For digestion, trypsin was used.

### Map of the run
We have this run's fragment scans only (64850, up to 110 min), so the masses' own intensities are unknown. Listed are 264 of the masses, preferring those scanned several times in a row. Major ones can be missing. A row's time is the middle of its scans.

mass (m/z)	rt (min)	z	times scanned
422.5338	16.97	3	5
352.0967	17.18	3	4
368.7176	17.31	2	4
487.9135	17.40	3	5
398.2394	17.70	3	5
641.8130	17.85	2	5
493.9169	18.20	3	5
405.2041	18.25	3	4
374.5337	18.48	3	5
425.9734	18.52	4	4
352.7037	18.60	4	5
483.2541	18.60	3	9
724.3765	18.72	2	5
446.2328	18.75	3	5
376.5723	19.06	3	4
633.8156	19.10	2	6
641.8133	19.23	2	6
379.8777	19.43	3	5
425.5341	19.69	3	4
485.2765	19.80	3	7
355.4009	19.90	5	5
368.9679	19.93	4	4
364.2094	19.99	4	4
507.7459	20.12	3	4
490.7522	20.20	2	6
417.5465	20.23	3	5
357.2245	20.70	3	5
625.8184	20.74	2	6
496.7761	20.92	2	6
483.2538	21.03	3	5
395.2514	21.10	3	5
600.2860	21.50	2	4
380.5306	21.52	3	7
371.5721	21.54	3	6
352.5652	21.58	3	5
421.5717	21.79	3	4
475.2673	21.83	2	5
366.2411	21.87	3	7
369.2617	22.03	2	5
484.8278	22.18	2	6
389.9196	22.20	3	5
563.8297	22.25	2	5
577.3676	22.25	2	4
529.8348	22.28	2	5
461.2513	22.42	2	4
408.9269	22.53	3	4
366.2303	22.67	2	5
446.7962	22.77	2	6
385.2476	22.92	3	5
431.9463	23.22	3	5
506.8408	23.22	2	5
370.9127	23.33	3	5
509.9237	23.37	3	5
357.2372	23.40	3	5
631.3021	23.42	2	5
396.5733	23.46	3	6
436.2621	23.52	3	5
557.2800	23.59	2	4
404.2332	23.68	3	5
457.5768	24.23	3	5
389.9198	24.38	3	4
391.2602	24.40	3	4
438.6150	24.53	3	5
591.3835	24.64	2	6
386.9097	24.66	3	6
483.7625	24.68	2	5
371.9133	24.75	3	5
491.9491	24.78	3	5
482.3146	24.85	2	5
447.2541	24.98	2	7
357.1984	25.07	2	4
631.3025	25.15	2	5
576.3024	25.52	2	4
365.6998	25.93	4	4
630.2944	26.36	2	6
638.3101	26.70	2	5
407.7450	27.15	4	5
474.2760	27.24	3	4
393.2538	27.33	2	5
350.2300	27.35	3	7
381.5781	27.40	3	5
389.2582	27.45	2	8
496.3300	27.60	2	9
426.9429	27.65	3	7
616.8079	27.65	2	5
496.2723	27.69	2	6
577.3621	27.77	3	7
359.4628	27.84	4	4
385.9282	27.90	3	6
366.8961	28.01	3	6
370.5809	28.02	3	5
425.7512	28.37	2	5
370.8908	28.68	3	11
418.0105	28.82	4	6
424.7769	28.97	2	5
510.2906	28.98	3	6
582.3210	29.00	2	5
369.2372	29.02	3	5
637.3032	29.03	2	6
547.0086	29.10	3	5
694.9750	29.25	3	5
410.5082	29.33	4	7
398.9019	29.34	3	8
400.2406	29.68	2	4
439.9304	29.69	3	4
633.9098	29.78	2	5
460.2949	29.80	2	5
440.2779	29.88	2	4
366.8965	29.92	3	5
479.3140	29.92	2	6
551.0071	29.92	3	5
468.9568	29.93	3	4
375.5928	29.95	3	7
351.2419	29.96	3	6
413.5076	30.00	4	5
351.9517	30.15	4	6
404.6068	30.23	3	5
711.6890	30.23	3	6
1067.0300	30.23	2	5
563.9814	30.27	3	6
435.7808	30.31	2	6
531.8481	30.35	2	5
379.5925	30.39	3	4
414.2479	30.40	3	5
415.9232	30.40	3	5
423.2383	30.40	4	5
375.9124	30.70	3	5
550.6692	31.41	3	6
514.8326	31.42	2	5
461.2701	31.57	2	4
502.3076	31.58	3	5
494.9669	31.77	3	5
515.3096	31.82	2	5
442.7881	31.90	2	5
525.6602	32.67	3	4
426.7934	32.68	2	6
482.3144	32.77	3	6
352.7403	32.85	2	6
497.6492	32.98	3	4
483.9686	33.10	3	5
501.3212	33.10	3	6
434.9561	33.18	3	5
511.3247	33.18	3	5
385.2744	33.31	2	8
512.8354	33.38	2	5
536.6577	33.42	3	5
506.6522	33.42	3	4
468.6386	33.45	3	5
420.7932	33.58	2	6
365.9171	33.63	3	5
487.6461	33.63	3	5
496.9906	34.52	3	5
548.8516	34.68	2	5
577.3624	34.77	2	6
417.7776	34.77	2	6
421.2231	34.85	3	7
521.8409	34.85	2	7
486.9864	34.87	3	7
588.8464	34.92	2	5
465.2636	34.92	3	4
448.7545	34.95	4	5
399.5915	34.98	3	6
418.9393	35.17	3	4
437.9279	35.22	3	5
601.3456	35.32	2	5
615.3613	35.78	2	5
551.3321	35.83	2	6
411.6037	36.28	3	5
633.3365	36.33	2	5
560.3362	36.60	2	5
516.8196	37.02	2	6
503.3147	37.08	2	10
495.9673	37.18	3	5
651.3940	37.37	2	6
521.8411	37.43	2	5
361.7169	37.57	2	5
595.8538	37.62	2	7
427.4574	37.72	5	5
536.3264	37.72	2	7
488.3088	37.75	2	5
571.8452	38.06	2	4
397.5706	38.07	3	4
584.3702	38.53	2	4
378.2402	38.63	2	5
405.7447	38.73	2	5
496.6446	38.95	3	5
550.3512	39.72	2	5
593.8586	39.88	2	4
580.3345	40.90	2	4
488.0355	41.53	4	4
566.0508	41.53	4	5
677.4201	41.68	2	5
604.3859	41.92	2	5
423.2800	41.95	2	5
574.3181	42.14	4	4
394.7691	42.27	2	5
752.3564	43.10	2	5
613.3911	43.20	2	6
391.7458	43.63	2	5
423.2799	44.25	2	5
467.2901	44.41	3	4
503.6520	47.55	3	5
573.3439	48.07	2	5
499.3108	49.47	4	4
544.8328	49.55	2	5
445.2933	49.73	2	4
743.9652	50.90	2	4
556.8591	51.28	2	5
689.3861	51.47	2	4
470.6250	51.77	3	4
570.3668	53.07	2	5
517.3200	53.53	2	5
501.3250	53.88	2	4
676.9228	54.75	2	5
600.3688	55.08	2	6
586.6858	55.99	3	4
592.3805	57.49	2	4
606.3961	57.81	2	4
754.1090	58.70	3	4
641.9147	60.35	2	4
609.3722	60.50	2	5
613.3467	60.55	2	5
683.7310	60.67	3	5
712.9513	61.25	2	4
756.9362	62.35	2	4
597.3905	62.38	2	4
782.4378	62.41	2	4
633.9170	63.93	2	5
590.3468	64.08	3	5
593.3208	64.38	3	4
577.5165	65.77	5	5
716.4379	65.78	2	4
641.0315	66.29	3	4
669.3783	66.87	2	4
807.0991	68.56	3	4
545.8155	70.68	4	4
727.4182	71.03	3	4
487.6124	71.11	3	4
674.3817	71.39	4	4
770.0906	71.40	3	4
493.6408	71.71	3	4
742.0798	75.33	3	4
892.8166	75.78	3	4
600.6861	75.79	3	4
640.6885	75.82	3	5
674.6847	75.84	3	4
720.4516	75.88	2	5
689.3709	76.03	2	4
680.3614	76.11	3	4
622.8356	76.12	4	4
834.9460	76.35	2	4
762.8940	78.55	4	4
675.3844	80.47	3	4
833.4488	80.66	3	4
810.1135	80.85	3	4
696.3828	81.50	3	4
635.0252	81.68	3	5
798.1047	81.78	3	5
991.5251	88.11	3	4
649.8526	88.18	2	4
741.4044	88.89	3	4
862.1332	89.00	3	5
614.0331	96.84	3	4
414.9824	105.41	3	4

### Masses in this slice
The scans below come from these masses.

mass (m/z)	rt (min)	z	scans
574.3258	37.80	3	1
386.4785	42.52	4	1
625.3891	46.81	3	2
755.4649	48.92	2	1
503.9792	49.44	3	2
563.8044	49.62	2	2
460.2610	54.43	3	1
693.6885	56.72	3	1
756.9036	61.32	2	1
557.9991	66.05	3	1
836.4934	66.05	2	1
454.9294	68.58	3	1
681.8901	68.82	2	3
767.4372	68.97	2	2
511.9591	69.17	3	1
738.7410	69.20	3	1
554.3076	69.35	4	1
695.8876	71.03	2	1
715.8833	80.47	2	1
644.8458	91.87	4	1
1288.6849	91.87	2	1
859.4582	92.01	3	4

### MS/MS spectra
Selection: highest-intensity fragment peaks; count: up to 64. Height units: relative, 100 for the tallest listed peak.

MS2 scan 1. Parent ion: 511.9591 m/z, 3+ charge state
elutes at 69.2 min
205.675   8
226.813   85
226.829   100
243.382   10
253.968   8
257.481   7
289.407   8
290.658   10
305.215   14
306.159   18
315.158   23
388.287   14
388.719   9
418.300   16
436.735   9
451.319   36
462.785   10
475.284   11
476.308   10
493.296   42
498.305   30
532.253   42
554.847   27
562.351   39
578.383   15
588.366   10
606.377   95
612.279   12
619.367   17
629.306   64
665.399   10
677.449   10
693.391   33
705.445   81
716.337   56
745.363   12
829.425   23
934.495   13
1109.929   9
Fragment ions: y2 +MR at 306.159; y4 +PE at 532.253; y5 +P at 629.306; y5++ at 315.158; y6 +S at 716.337; y7 +I at 829.425; b2 +(tmtpro)-TS at 493.296; b3 +L at 606.377; b4 +V at 705.445; y5-NH3 at 612.279; b2-H2O at 475.284; b3-H2O at 588.366; a3 at 578.383; a4 at 677.449; cleaved tag at 305.215
Proposed sequence: (tmtpro)-TSLVISPPEMR 99%

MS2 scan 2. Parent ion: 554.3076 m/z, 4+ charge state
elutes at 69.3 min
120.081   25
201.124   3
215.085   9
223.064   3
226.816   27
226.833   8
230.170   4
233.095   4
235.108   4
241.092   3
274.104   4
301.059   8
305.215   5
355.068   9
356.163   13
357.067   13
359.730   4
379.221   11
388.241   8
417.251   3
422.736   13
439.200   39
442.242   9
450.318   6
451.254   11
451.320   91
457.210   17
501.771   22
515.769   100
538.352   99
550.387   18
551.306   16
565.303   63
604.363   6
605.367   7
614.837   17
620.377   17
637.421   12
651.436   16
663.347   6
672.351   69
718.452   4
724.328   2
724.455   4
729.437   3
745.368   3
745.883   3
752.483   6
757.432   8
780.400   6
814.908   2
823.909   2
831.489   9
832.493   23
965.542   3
Fragment ions: y1 +K(tmtpro) at 451.320; y2 +V at 550.387; y3 +S at 637.421; y4 +S at 724.455; b3 +(tmtpro)-AML at 620.377; b4 +H at 757.432; b4++ at 379.221; b5++ +S at 422.736; b7++ +GE at 515.769; b8++ +V at 565.303; b9++ +V at 614.837; b10++ +D at 672.351; b11++ +F at 745.883; b6-H2O++ at 442.242; b10-H2O++ at 663.347; b12-H2O++ at 780.400; b13-H2O++ at 823.909; a4 at 729.437; int(FS) at 235.108; int(SGE) at 274.104; imm(F) at 120.081; cleaved tag at 305.215
Proposed sequence: (tmtpro)-AMLHSGEVVDFSSVK(tmtpro) 99%

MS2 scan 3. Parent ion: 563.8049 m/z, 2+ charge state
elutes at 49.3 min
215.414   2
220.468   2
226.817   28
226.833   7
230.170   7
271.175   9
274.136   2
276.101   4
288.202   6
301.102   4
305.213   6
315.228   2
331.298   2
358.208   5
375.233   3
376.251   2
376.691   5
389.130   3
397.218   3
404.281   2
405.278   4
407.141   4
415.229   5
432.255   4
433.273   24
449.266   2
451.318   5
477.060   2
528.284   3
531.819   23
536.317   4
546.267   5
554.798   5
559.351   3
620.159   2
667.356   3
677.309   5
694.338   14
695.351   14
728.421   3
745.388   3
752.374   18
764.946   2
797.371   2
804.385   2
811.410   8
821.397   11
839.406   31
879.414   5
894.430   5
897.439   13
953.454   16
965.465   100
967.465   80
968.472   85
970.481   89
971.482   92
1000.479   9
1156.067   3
Fragment ions: y2 +LR at 288.202; y3 +S at 375.233; y4 +G at 432.255; y6 +MM at 694.338; b1 +(tmtpro)-Q at 433.273; b3 +MM at 695.351; b4 +G at 752.374; b5 +S at 839.406; y2-NH3 at 271.175; y3-NH3 at 358.208; y4-NH3 at 415.229; y5-NH3 at 546.267; y6-NH3 at 677.309; b5-H2O at 821.397; a1 at 405.278; a2 at 536.317; a3 at 667.356; a5 at 811.410; p-H2O++ at 554.798; int(MGS) at 276.101; int(MMGS) at 407.141; cleaved tag at 305.213
Proposed sequence: (tmtpro)-QMMGSLR 98%

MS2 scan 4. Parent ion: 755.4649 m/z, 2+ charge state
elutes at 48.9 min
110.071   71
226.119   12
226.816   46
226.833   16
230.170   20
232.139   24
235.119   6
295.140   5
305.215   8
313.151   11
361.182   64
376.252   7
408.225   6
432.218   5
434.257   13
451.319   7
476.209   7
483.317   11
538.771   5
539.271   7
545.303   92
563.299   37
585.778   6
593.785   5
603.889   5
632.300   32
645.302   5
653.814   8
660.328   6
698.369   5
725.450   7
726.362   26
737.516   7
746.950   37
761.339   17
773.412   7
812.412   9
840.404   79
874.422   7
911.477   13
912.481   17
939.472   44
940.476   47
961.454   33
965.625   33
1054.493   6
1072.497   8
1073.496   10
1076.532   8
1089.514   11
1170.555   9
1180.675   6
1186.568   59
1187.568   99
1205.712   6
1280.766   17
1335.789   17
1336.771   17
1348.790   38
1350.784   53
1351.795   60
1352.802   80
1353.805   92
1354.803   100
Fragment ions: y3 +QER at 432.218; y4 +L at 545.303; y5 +D at 660.328; y6 +L at 773.412; b1 +(tmtpro)-K(tmtpro) at 737.516; b3 +LD at 965.625; b5++ +LQ at 603.889; p-NH3++ at 746.950; cleaved tag at 305.215
Proposed sequence: (tmtpro)-K(tmtpro)LDLQER 90%
Likely co-fragmented peptide: (tmtpro)-EEYNVHPQSIEGVDEGR (3+, m/z 754.70): y2 at 232.139; y3 at 361.182; y4 at 476.209; b2 at 563.299; y6 at 632.300; b3 at 726.362; y7 at 761.339; b4 at 840.404; y8 at 874.422; b5 at 939.472; y9 at 961.454; b6 at 1076.532; y10 at 1089.514; y11 at 1186.568

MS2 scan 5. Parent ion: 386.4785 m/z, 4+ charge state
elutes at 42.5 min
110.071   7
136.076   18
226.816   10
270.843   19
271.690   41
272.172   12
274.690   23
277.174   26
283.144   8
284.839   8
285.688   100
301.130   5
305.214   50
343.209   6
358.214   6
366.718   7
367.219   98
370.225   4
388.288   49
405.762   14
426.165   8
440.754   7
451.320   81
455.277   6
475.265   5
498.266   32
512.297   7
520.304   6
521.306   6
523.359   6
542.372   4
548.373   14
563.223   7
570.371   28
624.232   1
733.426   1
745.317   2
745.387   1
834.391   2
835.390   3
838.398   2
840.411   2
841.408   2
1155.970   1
Fragment ions: y1 +K(tmtpro) at 451.320; y2 +P at 548.373; y2++ at 274.690; b2 +K(tmtpro)H at 570.371; b2++ at 285.688; b3 +Y at 733.426; b3++ at 367.219; b4++ +F at 440.754; b5++ +D at 498.266; b2-NH3++ at 277.174; b3-H2O++ at 358.214; a2 at 542.372; int(HY) at 301.130; int(YFD) at 426.165; int(HYFD) at 563.223; imm(H) at 110.071; imm(Y) at 136.076; cleaved tag at 305.214
Proposed sequence: K(tmtpro)HYFDPK(tmtpro) 70%; (tmtpro)-KHYFDPK(tmtpro) 10%
The site of the modification is ambiguous.

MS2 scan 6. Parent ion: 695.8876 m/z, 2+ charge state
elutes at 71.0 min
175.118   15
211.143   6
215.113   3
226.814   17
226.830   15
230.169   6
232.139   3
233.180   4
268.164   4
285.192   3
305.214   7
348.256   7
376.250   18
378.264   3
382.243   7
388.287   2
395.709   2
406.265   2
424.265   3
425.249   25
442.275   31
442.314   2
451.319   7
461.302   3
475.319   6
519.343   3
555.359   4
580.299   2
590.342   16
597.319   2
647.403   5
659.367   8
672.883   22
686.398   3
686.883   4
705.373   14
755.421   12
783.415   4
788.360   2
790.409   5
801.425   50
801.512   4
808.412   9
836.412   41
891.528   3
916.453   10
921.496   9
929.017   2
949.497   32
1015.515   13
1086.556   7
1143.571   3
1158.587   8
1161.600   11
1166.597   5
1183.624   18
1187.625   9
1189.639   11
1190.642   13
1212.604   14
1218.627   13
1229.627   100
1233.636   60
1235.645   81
Fragment ions: y1 +R at 175.118; y2 +G at 232.139; y4 +PI at 442.275; y5 +I at 555.359; y6 +M at 686.398; y7 +S(fo) at 801.425; y8 +D at 916.453; y9 +V at 1015.515; b1 +(tmtpro)-A at 376.250; b2 +V at 475.319; b3 +D at 590.342; b4 +S(fo) at 705.373; b5 +M at 836.412; b6 +I at 949.497; y2-NH3 at 215.113; y4-H2O at 424.265; y4-NH3 at 425.249; y7-H2O at 783.415; a1 at 348.256; a5 at 808.412; a6 at 921.496; p-H2O++ at 686.883; int(PIG) at 268.164; cleaved tag at 305.214
Proposed sequence: (tmtpro)-AVDS(fo)MIPIGR 90%

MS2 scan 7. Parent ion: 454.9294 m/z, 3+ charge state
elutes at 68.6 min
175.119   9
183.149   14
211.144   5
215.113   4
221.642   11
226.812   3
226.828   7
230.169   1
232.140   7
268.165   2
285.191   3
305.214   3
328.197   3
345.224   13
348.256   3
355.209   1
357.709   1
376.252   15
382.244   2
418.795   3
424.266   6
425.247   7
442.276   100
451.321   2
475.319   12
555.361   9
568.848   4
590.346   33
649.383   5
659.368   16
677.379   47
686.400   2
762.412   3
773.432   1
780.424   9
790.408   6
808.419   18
Compared with scan 6, this peptide measures about 27.99 Da lighter. The peaks in common include that scan's b1, b2, b3, y1, y2, y4, y5 and y6. Shifted by that mass: scan 6's b4 to 677.379, b5 to 808.419, y7 to 773.432.
Fragment ions: y1 +R at 175.119; y2 +G at 232.140; y3 +I at 345.224; y4 +P at 442.276; y4++ at 221.642; y5 +I at 555.361; y6 +M at 686.400; y7 +S at 773.432; b1 +(tmtpro)-A at 376.252; b2 +V at 475.319; b3 +D at 590.346; b4 +S at 677.379; b5 +M at 808.419; y2-NH3 at 215.113; y3-NH3 at 328.197; y4-H2O at 424.266; y4-NH3 at 425.247; b4-H2O at 659.368; b5-H2O at 790.408; a1 at 348.256; a4 at 649.383; a5 at 780.424; int(IP-CO) at 183.149; int(IP) at 211.144; int(PIG) at 268.165; cleaved tag at 305.214
Proposed sequence: (tmtpro)-AVDSMIPIGR 99%

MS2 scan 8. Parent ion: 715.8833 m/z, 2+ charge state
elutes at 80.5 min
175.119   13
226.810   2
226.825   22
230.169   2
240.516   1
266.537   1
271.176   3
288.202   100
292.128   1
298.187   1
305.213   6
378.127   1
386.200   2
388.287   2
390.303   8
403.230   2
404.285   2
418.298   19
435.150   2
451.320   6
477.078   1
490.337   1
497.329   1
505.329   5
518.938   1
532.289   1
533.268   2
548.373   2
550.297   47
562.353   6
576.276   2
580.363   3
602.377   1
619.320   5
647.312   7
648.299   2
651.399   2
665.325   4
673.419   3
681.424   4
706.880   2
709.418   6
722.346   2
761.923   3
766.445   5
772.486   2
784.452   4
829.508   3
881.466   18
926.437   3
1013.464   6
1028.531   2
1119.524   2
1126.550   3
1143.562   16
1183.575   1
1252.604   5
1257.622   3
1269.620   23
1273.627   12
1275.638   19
Fragment ions: y1 +R at 175.119; y2 +L at 288.202; y3 +D at 403.230; y4 +F at 550.297; y5 +N(deam) at 665.325; y6 +G at 722.346; y8 +GF at 926.437; y9 +S at 1013.464; b1 +(tmtpro)-L at 418.298; b2 +S at 505.329; b3 +G at 562.353; b4 +F at 709.418; b5 +G at 766.445; b6 +N(deam) at 881.466; b7 +F at 1028.531; b8 +D at 1143.562; y2-NH3 at 271.176; y3-NH3 at 386.200; y4-H2O at 532.289; y4-NH3 at 533.268; y5-H2O at 647.312; y5-NH3 at 648.299; a1 at 390.303; a4 at 681.424; p-H2O++ at 706.880; int(SGF) at 292.128; int(N(deam)FD) at 378.127; int(GN(deam)FD) at 435.150; cleaved tag at 305.213
Proposed sequence: (tmtpro)-LSGFGN(deam)FDLR 99%

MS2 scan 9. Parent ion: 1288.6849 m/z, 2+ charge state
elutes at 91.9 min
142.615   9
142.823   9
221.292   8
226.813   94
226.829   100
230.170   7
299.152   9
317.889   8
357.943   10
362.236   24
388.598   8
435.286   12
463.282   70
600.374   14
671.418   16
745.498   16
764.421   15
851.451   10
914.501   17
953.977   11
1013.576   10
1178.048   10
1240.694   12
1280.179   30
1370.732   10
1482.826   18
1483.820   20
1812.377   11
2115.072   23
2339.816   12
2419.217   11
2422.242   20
Fragment ions: y6 at 600.374; y7 +A at 671.418; y9 +NE at 914.501; y10 +V at 1013.576; y12 +NL at 1240.694; y14 +LE at 1482.826; b1 +(tmtpro)-G at 362.236; b2 +T at 463.282; b5 +PGF at 764.421; b6 +S at 851.451; a2 at 435.286; p-NH3++ at 1280.179; y14 isotope at 1483.820
Proposed sequence: (tmtpro)-GTPGFSGADLENLVNEAALVAAR 90%

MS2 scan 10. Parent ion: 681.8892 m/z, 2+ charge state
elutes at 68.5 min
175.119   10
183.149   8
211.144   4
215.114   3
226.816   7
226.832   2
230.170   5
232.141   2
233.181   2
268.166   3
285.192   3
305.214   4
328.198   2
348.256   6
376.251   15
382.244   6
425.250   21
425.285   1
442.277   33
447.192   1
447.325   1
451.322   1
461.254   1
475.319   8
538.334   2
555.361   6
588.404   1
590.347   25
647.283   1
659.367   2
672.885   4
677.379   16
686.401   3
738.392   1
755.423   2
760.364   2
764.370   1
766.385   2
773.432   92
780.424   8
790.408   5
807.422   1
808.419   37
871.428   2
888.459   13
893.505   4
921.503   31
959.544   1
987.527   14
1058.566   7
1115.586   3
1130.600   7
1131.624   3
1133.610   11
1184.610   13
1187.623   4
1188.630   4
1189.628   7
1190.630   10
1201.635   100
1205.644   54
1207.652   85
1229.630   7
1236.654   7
Same neutral mass as scan 7, at another charge and at about the same time. Recurring here: scan 7's b4, b5, y1, y2, y4, y5, y6 and y7.
Fragment ions: y1 +R at 175.119; y2 +G at 232.141; y4 +PI at 442.277; y5 +I at 555.361; y6 +M at 686.401; y7 +S at 773.432; y8 +D at 888.459; y9 +V at 987.527; b1 +(tmtpro)-A at 376.251; b2 +V at 475.319; b3 +D at 590.347; b4 +S at 677.379; b5 +M at 808.419; b6 +I at 921.503; y2-NH3 at 215.114; y3-NH3 at 328.198; y4-NH3 at 425.250; y5-NH3 at 538.334; y7-H2O at 755.423; y8-NH3 at 871.428; b4-H2O at 659.367; b5-H2O at 790.408; a1 at 348.256; a2 at 447.325; a5 at 780.424; a6 at 893.505; p-H2O++ at 672.885; int(IP-CO) at 183.149; int(IP) at 211.144; int(PIG) at 268.166; int(DSMI) at 447.192; cleaved tag at 305.214
Proposed sequence: (tmtpro)-AVDSMIPIGR 99%

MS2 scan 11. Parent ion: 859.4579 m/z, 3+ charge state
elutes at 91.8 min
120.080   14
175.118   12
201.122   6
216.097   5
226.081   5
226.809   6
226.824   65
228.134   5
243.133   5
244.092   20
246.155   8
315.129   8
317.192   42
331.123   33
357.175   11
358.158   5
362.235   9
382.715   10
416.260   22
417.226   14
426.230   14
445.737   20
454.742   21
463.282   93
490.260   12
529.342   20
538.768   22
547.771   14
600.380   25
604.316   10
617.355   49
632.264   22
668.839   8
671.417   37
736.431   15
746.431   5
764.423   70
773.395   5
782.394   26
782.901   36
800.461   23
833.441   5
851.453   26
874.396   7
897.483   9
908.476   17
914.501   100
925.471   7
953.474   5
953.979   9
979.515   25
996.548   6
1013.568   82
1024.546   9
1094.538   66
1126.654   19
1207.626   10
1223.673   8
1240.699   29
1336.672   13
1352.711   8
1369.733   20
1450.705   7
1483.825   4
The same neutral mass as scan 9, at another charge and at about the same time. The peaks in common include scan 9's b2, b5, b6, y6, y7, y9, y10 and y12.
Fragment ions: y1 +R at 175.118; y2 +A at 246.155; y3 +A at 317.192; y4 +V at 416.260; y5 +L at 529.342; y6 +A at 600.380; y7 +A at 671.417; y8 +E at 800.461; y9 +N at 914.501; y10 +V at 1013.568; y11 +L at 1126.654; y12 +N at 1240.699; y13 +E at 1369.733; b1 +(tmtpro)-G at 362.235; b2 +T at 463.282; b4 +PG at 617.355; b5 +F at 764.423; b6 +S at 851.453; b7 +G at 908.476; b8 +A at 979.515; b9 +D at 1094.538; b10 +L at 1207.626; b11 +E at 1336.672; b12 +N at 1450.705; y9-NH3 at 897.483; y10-NH3 at 996.548; y12-NH3 at 1223.673; y13-NH3 at 1352.711; b6-H2O at 833.441; a5 at 736.431; int(SGA) at 216.097; int(EN-H2O) at 226.081; int(NL) at 228.134; int(LE) at 243.133; int(EN) at 244.092; int(NEA) at 315.129; int(SGAD) at 331.123; int(LEN) at 357.175; int(DLE) at 358.158; imm(F) at 120.080
Proposed sequence: (tmtpro)-GTPGFSGADLENLVNEAALVAAR 99%

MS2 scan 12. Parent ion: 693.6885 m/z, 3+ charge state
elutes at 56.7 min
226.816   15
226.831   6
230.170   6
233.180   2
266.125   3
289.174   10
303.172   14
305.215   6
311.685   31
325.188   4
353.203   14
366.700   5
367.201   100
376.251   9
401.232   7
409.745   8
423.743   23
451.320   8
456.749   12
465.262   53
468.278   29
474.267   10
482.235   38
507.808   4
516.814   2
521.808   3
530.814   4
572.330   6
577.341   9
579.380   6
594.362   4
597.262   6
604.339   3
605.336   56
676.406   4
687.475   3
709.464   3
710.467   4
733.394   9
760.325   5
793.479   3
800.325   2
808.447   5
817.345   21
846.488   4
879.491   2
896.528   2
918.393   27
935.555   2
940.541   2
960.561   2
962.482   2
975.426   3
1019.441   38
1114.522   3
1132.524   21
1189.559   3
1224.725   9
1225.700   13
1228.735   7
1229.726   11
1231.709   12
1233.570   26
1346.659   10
Fragment ions: y4 at 482.235; y5 +D at 597.262; y6 +Y at 760.325; y7 +G at 817.345; y8 +T at 918.393; y9 +T at 1019.441; y10 +L at 1132.524; y11 +T at 1233.570; y12 +L at 1346.659; b1 +(tmtpro)-Y at 468.278; b2 +H at 605.336; b2++ at 303.172; b3 +Q at 733.394; b3++ at 367.201; b4++ +L at 423.743; b5++ +T at 474.267; b6++ +L at 530.814; y7-NH3 at 800.325; y10-H2O at 1114.522; b5-H2O++ at 465.262; b6-H2O++ at 521.808; b7-H2O++ at 572.330; a2 at 577.341; int(HQ) at 266.125; cleaved tag at 305.215
Proposed sequence: (tmtpro)-YHQLTLTTGYDGSYR 99%

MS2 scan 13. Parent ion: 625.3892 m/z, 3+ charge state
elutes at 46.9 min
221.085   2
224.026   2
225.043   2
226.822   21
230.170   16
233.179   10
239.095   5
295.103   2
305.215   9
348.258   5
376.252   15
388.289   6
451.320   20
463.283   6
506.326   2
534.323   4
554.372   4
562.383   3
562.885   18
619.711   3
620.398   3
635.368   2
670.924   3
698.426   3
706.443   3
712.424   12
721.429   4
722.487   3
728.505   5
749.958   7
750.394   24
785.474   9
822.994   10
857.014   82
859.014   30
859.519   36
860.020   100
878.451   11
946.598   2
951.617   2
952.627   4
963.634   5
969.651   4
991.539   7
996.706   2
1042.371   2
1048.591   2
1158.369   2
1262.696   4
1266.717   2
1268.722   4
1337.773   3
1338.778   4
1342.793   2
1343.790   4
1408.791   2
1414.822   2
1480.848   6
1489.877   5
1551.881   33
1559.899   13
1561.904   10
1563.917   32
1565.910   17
Fragment ions: y1 +K(tmtpro) at 451.320; y3 +LK(tmtpro) at 996.706; y4++ +Q at 562.885; y5++ +D at 620.398; y6++ +T at 670.924; y7++ +A at 706.443; y8++ +S at 749.958; b1 +(tmtpro)-A at 376.252; b2 +S at 463.283; b3 +A at 534.323; b4 +T at 635.368; b5 +D at 750.394; b6 +Q at 878.451; b7 +L at 991.539; b8++ +K(tmtpro) at 712.424; y4-NH3++ at 554.372; a1 at 348.258; a3 at 506.326; p-NH3+++ at 619.711; cleaved tag at 305.215
Proposed sequence: (tmtpro)-ASATDQLK(tmtpro)K(tmtpro) 99%

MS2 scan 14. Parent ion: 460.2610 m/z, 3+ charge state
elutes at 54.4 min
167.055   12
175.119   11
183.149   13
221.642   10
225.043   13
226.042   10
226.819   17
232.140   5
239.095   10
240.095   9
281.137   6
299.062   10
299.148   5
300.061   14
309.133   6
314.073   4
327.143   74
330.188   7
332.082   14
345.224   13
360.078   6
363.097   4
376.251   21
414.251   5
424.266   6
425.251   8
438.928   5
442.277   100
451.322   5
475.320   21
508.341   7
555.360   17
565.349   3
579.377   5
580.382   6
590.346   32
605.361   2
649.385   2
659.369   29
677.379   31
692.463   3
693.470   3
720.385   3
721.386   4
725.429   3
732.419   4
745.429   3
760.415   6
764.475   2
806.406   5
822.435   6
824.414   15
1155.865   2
Relative to scan 7, the neutral mass is about 15.99 Da heavier. Shared peaks include scan 7's b3, b4, y1, y2, y3, y4, y4++ and y5. Shifted by that mass: scan 7's b5 to 824.414.
Fragment ions: y1 +R at 175.119; y2 +G at 232.140; y3 +I at 345.224; y4 +P at 442.277; y4++ at 221.642; y5 +I at 555.360; b1 +(tmtpro)-A at 376.251; b2 +V at 475.320; b3 +D at 590.346; b4 +S at 677.379; b5 +M(ox) at 824.414; y4-H2O at 424.266; y4-NH3 at 425.251; y7-CH4SO at 725.429; b4-H2O at 659.369; b5-CH4SO at 760.415; b5-H2O at 806.406; a4 at 649.385; p-CH4SO+++ at 438.928
Proposed sequence: (tmtpro)-AVDSM(ox)IPIGR 99%

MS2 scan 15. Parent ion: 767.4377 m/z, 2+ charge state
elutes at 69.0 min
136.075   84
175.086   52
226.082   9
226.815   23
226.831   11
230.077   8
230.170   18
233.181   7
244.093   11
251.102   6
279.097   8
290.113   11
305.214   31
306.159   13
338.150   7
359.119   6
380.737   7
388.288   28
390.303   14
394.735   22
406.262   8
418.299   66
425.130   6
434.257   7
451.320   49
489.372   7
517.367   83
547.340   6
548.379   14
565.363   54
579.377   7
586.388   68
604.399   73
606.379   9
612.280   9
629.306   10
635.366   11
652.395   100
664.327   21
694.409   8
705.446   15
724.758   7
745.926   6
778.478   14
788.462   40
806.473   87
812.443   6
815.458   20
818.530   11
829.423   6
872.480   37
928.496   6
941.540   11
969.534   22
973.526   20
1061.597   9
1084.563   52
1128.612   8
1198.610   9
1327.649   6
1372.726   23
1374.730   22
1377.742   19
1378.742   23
Same neutral mass as scan 1, in a different charge state and at about the same time. Shared peaks include scan 1's b3, b4, y2, y5 and y7.
Fragment ions: y2 +MR at 306.159; y5 +PPE at 629.306; y7 +IS at 829.423; y8 +V at 928.496; y10 +SL at 1128.612; b1 +(tmtpro)-T at 406.262; b3 +SL at 606.379; b4 +V at 705.446; b5 +I at 818.530; y5-NH3 at 612.280; cleaved tag at 305.214
Proposed sequence: (tmtpro)-TSLVISPPEMR 90%

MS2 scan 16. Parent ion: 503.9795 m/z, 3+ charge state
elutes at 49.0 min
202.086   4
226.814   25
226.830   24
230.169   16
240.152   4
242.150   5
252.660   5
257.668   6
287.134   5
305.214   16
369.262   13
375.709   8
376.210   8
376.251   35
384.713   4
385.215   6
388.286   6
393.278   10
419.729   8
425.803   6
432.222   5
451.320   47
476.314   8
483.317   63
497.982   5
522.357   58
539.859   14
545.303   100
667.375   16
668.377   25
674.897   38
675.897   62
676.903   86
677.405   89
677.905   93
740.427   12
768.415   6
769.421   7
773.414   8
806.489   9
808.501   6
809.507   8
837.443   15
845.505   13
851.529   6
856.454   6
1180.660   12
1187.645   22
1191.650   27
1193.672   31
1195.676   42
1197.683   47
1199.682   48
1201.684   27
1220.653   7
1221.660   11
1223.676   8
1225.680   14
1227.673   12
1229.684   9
The same neutral mass as scan 4, at another charge and at about the same time. The peaks in common include that scan's y3, y4 and y6.
Fragment ions: y3 +QER at 432.222; y4 +L at 545.303; y6 +LD at 773.414; b1++ +(tmtpro)-K(tmtpro) at 369.262; b2++ +L at 425.803; b3++ +D at 483.317; b4++ +L at 539.859; y2-NH3 at 287.134; cleaved tag at 305.214
Proposed sequence: (tmtpro)-K(tmtpro)LDLQER 80%

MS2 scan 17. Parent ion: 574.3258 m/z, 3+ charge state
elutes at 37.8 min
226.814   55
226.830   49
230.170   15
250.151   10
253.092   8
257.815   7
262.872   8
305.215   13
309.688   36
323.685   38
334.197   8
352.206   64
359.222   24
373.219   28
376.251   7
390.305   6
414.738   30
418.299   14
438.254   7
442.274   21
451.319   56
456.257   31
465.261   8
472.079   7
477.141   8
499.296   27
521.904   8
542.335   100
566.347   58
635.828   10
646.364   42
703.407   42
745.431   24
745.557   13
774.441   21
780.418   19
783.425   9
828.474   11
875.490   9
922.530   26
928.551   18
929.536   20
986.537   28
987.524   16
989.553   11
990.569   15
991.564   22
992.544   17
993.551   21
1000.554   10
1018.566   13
Fragment ions: y1 +K(tmtpro) at 451.319; y2 +D at 566.347; y3 +H at 703.407; y3++ at 352.206; y4 +A at 774.441; y5 +T at 875.490; b1 +(tmtpro)-H at 442.274; b2 +G at 499.296; b2++ at 250.151; b3 +F at 646.364; b3++ at 323.685; b4 +V at 745.431; b4++ at 373.219; b7 +TTA at 1018.566; b9++ +HD at 635.828; b5-H2O at 828.474; b5-H2O++ at 414.738; b6-H2O++ at 465.261; b7-H2O at 1000.554; a7 at 990.569; int(HD) at 253.092; cleaved tag at 305.215
Proposed sequence: (tmtpro)-HGFVTTAHDK(tmtpro) 99%

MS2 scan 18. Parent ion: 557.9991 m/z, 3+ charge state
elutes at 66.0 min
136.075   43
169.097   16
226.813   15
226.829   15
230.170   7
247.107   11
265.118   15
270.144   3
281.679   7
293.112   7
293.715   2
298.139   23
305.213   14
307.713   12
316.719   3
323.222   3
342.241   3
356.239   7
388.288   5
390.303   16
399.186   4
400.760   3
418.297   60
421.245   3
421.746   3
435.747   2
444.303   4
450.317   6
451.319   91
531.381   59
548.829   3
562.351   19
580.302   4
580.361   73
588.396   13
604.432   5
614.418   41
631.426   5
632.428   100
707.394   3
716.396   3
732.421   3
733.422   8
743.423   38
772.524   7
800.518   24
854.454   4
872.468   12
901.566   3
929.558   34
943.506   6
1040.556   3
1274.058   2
Fragment ions: y1 +K(tmtpro) at 451.319; y2 +E at 580.361; y3 +Y at 743.423; y4 +E at 872.468; y5 +A at 943.506; y6 +P at 1040.556; b1 +(tmtpro)-I at 418.297; b2 +I at 531.381; b3 +T at 632.428; b5 +PA at 800.518; b6 +E at 929.558; y2-H2O at 562.351; y2-H2O++ at 281.679; y4-H2O at 854.454; b3-H2O at 614.418; a1 at 390.303; a3 at 604.432; a5 at 772.524; a6 at 901.566; int(PA) at 169.097; int(EY-CO) at 265.118; int(TPA) at 270.144; int(EY) at 293.112; int(PAE) at 298.139; int(TPAE) at 399.186; imm(Y) at 136.075; cleaved tag at 305.213
Proposed sequence: (tmtpro)-IITPAEYEK(tmtpro) 99%

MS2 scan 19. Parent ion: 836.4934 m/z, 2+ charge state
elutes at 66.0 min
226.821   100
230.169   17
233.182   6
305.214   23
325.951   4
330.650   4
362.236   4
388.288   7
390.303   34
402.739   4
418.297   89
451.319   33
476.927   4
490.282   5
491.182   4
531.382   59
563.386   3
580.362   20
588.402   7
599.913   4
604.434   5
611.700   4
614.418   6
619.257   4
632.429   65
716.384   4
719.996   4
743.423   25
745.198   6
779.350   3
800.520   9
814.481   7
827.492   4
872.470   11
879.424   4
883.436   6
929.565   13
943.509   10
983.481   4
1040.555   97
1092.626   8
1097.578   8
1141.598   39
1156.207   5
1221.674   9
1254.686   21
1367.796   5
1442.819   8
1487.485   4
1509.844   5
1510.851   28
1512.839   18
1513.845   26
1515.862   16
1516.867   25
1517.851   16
Same neutral mass as scan 18, in a different charge state and at about the same time. Recurring here: that scan's b5, b6, y1, y2, y3, y4, y5 and y6.
Fragment ions: y1 +K(tmtpro) at 451.319; y2 +E at 580.362; y3 +Y at 743.423; y4 +E at 872.470; y5 +A at 943.509; y6 +P at 1040.555; y7 +T at 1141.598; y8 +I at 1254.686; b1 +(tmtpro)-I at 418.297; b2 +I at 531.382; b3 +T at 632.429; b5 +PA at 800.520; b6 +E at 929.565; b7 +Y at 1092.626; b8 +E at 1221.674; b3-H2O at 614.418; a1 at 390.303; a3 at 604.434; p-H2O++ at 827.492; cleaved tag at 305.214
Proposed sequence: (tmtpro)-IITPAEYEK(tmtpro) 99%

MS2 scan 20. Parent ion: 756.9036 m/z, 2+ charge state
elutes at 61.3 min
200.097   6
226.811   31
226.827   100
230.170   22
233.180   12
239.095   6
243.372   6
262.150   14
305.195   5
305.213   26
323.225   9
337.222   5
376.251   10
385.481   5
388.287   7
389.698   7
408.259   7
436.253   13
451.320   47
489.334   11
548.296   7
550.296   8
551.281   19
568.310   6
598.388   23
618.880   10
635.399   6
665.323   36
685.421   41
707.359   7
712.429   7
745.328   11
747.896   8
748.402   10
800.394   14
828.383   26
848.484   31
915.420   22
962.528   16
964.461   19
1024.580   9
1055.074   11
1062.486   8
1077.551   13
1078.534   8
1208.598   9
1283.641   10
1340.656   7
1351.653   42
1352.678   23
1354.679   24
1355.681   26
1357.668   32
Fragment ions: y1 +K(tmtpro) at 451.320; y2 +F at 598.388; y3 +S at 685.421; y4 +Y at 848.484; y5 +N at 962.528; y6 +N(deam) at 1077.551; b1 +(tmtpro)-M at 436.253; b2 +N(deam) at 551.281; b3 +N at 665.323; b4 +Y at 828.383; b5 +S at 915.420; b6 +F at 1062.486; a1 at 408.259; a4 at 800.394; p-H2O++ at 747.896; cleaved tag at 305.213; p-H2O++ isotope at 748.402
Proposed sequence: (tmtpro)-MN(deam)NYSFK(tmtpro) 95%; (tmtpro)-MNN(deam)YSFK(tmtpro) 5%
The site of the modification is ambiguous.

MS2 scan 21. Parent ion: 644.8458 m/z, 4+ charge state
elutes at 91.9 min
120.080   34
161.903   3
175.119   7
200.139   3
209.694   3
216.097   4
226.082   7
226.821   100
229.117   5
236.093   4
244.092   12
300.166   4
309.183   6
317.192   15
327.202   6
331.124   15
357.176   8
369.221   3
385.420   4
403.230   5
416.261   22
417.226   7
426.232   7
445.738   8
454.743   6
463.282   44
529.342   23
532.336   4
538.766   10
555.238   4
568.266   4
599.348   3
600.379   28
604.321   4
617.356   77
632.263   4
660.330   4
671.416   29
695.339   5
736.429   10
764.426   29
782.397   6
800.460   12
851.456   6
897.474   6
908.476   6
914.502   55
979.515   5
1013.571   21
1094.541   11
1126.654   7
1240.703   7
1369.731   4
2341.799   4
Same neutral mass as scan 9, in a different charge state and at about the same time. The peaks in common include scan 9's b2, b5, b6, y6, y7, y9, y10 and y12.
Fragment ions: y1 +R at 175.119; y3 +AA at 317.192; y4 +V at 416.261; y5 +L at 529.342; y6 +A at 600.379; y7 +A at 671.416; y8 +E at 800.460; y9 +N at 914.502; y10 +V at 1013.571; y11 +L at 1126.654; y12 +N at 1240.703; y13 +E at 1369.731; b2 +(tmtpro)-GT at 463.282; b4 +PG at 617.356; b5 +F at 764.426; b6 +S at 851.456; b7 +G at 908.476; b8 +A at 979.515; b9 +D at 1094.541; y3-NH3 at 300.166; y9-NH3 at 897.474; b4-H2O at 599.348; a3 at 532.336; a5 at 736.429; int(SGA) at 216.097; int(EN-H2O) at 226.082; int(DL) at 229.117; int(EN) at 244.092; int(NLV) at 327.202; int(SGAD) at 331.124; int(LEN) at 357.176; imm(F) at 120.080
Proposed sequence: (tmtpro)-GTPGFSGADLENLVNEAALVAAR 99%

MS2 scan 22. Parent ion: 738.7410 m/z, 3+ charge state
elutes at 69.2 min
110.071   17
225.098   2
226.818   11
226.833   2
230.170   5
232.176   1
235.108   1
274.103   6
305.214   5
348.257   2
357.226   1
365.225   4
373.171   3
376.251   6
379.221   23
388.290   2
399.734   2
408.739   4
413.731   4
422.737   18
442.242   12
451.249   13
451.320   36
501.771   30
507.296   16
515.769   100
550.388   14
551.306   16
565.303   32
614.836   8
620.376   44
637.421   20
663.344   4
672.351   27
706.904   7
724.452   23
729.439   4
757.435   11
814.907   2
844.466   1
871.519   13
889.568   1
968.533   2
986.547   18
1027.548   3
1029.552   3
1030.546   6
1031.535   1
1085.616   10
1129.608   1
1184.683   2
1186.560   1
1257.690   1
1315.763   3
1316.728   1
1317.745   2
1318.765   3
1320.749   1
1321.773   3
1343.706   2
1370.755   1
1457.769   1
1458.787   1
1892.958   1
Same neutral mass as scan 2, at another charge and at about the same time. Recurring here: scan 2's b7++, b8++, b9++, b10++, y1, y2, y3 and y4.
Fragment ions: y1 +K(tmtpro) at 451.320; y2 +V at 550.388; y3 +S at 637.421; y4 +S at 724.452; y5 +F at 871.519; y6 +D at 986.547; y7 +V at 1085.616; y8 +V at 1184.683; y10 +GE at 1370.755; y11 +S at 1457.769; b1 +(tmtpro)-A at 376.251; b2 +M at 507.296; b3 +L at 620.376; b4 +H at 757.435; b4++ at 379.221; b5 +S at 844.466; b5++ at 422.737; b6++ +G at 451.249; b7++ +E at 515.769; b8 +V at 1129.608; b8++ at 565.303; b9++ +V at 614.836; b10 +D at 1343.706; b10++ at 672.351; y6-H2O at 968.533; b5-H2O++ at 413.731; b6-H2O++ at 442.242; b10-H2O++ at 663.344; a1 at 348.257; a4 at 729.439; int(HS) at 225.098; int(FS) at 235.108; int(SGE) at 274.103; int(SGEV) at 373.171; imm(H) at 110.071; cleaved tag at 305.214
Proposed sequence: (tmtpro)-AMLHSGEVVDFSSVK(tmtpro) 99%

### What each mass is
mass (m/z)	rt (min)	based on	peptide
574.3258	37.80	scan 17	(tmtpro)-HGFVTTAHDK(tmtpro)
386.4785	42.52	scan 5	K(tmtpro)HYFDPK(tmtpro) (uncertain)
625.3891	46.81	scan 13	(tmtpro)-ASATDQLK(tmtpro)K(tmtpro)
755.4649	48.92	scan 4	(tmtpro)-K(tmtpro)LDLQER
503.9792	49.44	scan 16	(tmtpro)-K(tmtpro)LDLQER (uncertain)
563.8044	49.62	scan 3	(tmtpro)-QMMGSLR
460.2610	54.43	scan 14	(tmtpro)-AVDSM(ox)IPIGR
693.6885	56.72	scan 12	(tmtpro)-YHQLTLTTGYDGSYR
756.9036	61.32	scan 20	(tmtpro)-MN(deam)NYSFK(tmtpro) (site uncertain)
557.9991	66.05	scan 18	(tmtpro)-IITPAEYEK(tmtpro)
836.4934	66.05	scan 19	(tmtpro)-IITPAEYEK(tmtpro)
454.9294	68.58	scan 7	(tmtpro)-AVDSMIPIGR
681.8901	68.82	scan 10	(tmtpro)-AVDSMIPIGR
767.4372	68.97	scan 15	(tmtpro)-TSLVISPPEMR
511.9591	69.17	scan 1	(tmtpro)-TSLVISPPEMR
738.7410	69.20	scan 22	(tmtpro)-AMLHSGEVVDFSSVK(tmtpro)
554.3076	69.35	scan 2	(tmtpro)-AMLHSGEVVDFSSVK(tmtpro)
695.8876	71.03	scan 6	(tmtpro)-AVDS(fo)MIPIGR
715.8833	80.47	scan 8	(tmtpro)-LSGFGN(deam)FDLR
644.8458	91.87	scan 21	(tmtpro)-GTPGFSGADLENLVNEAALVAAR
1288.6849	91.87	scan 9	(tmtpro)-GTPGFSGADLENLVNEAALVAAR
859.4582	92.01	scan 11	(tmtpro)-GTPGFSGADLENLVNEAALVAAR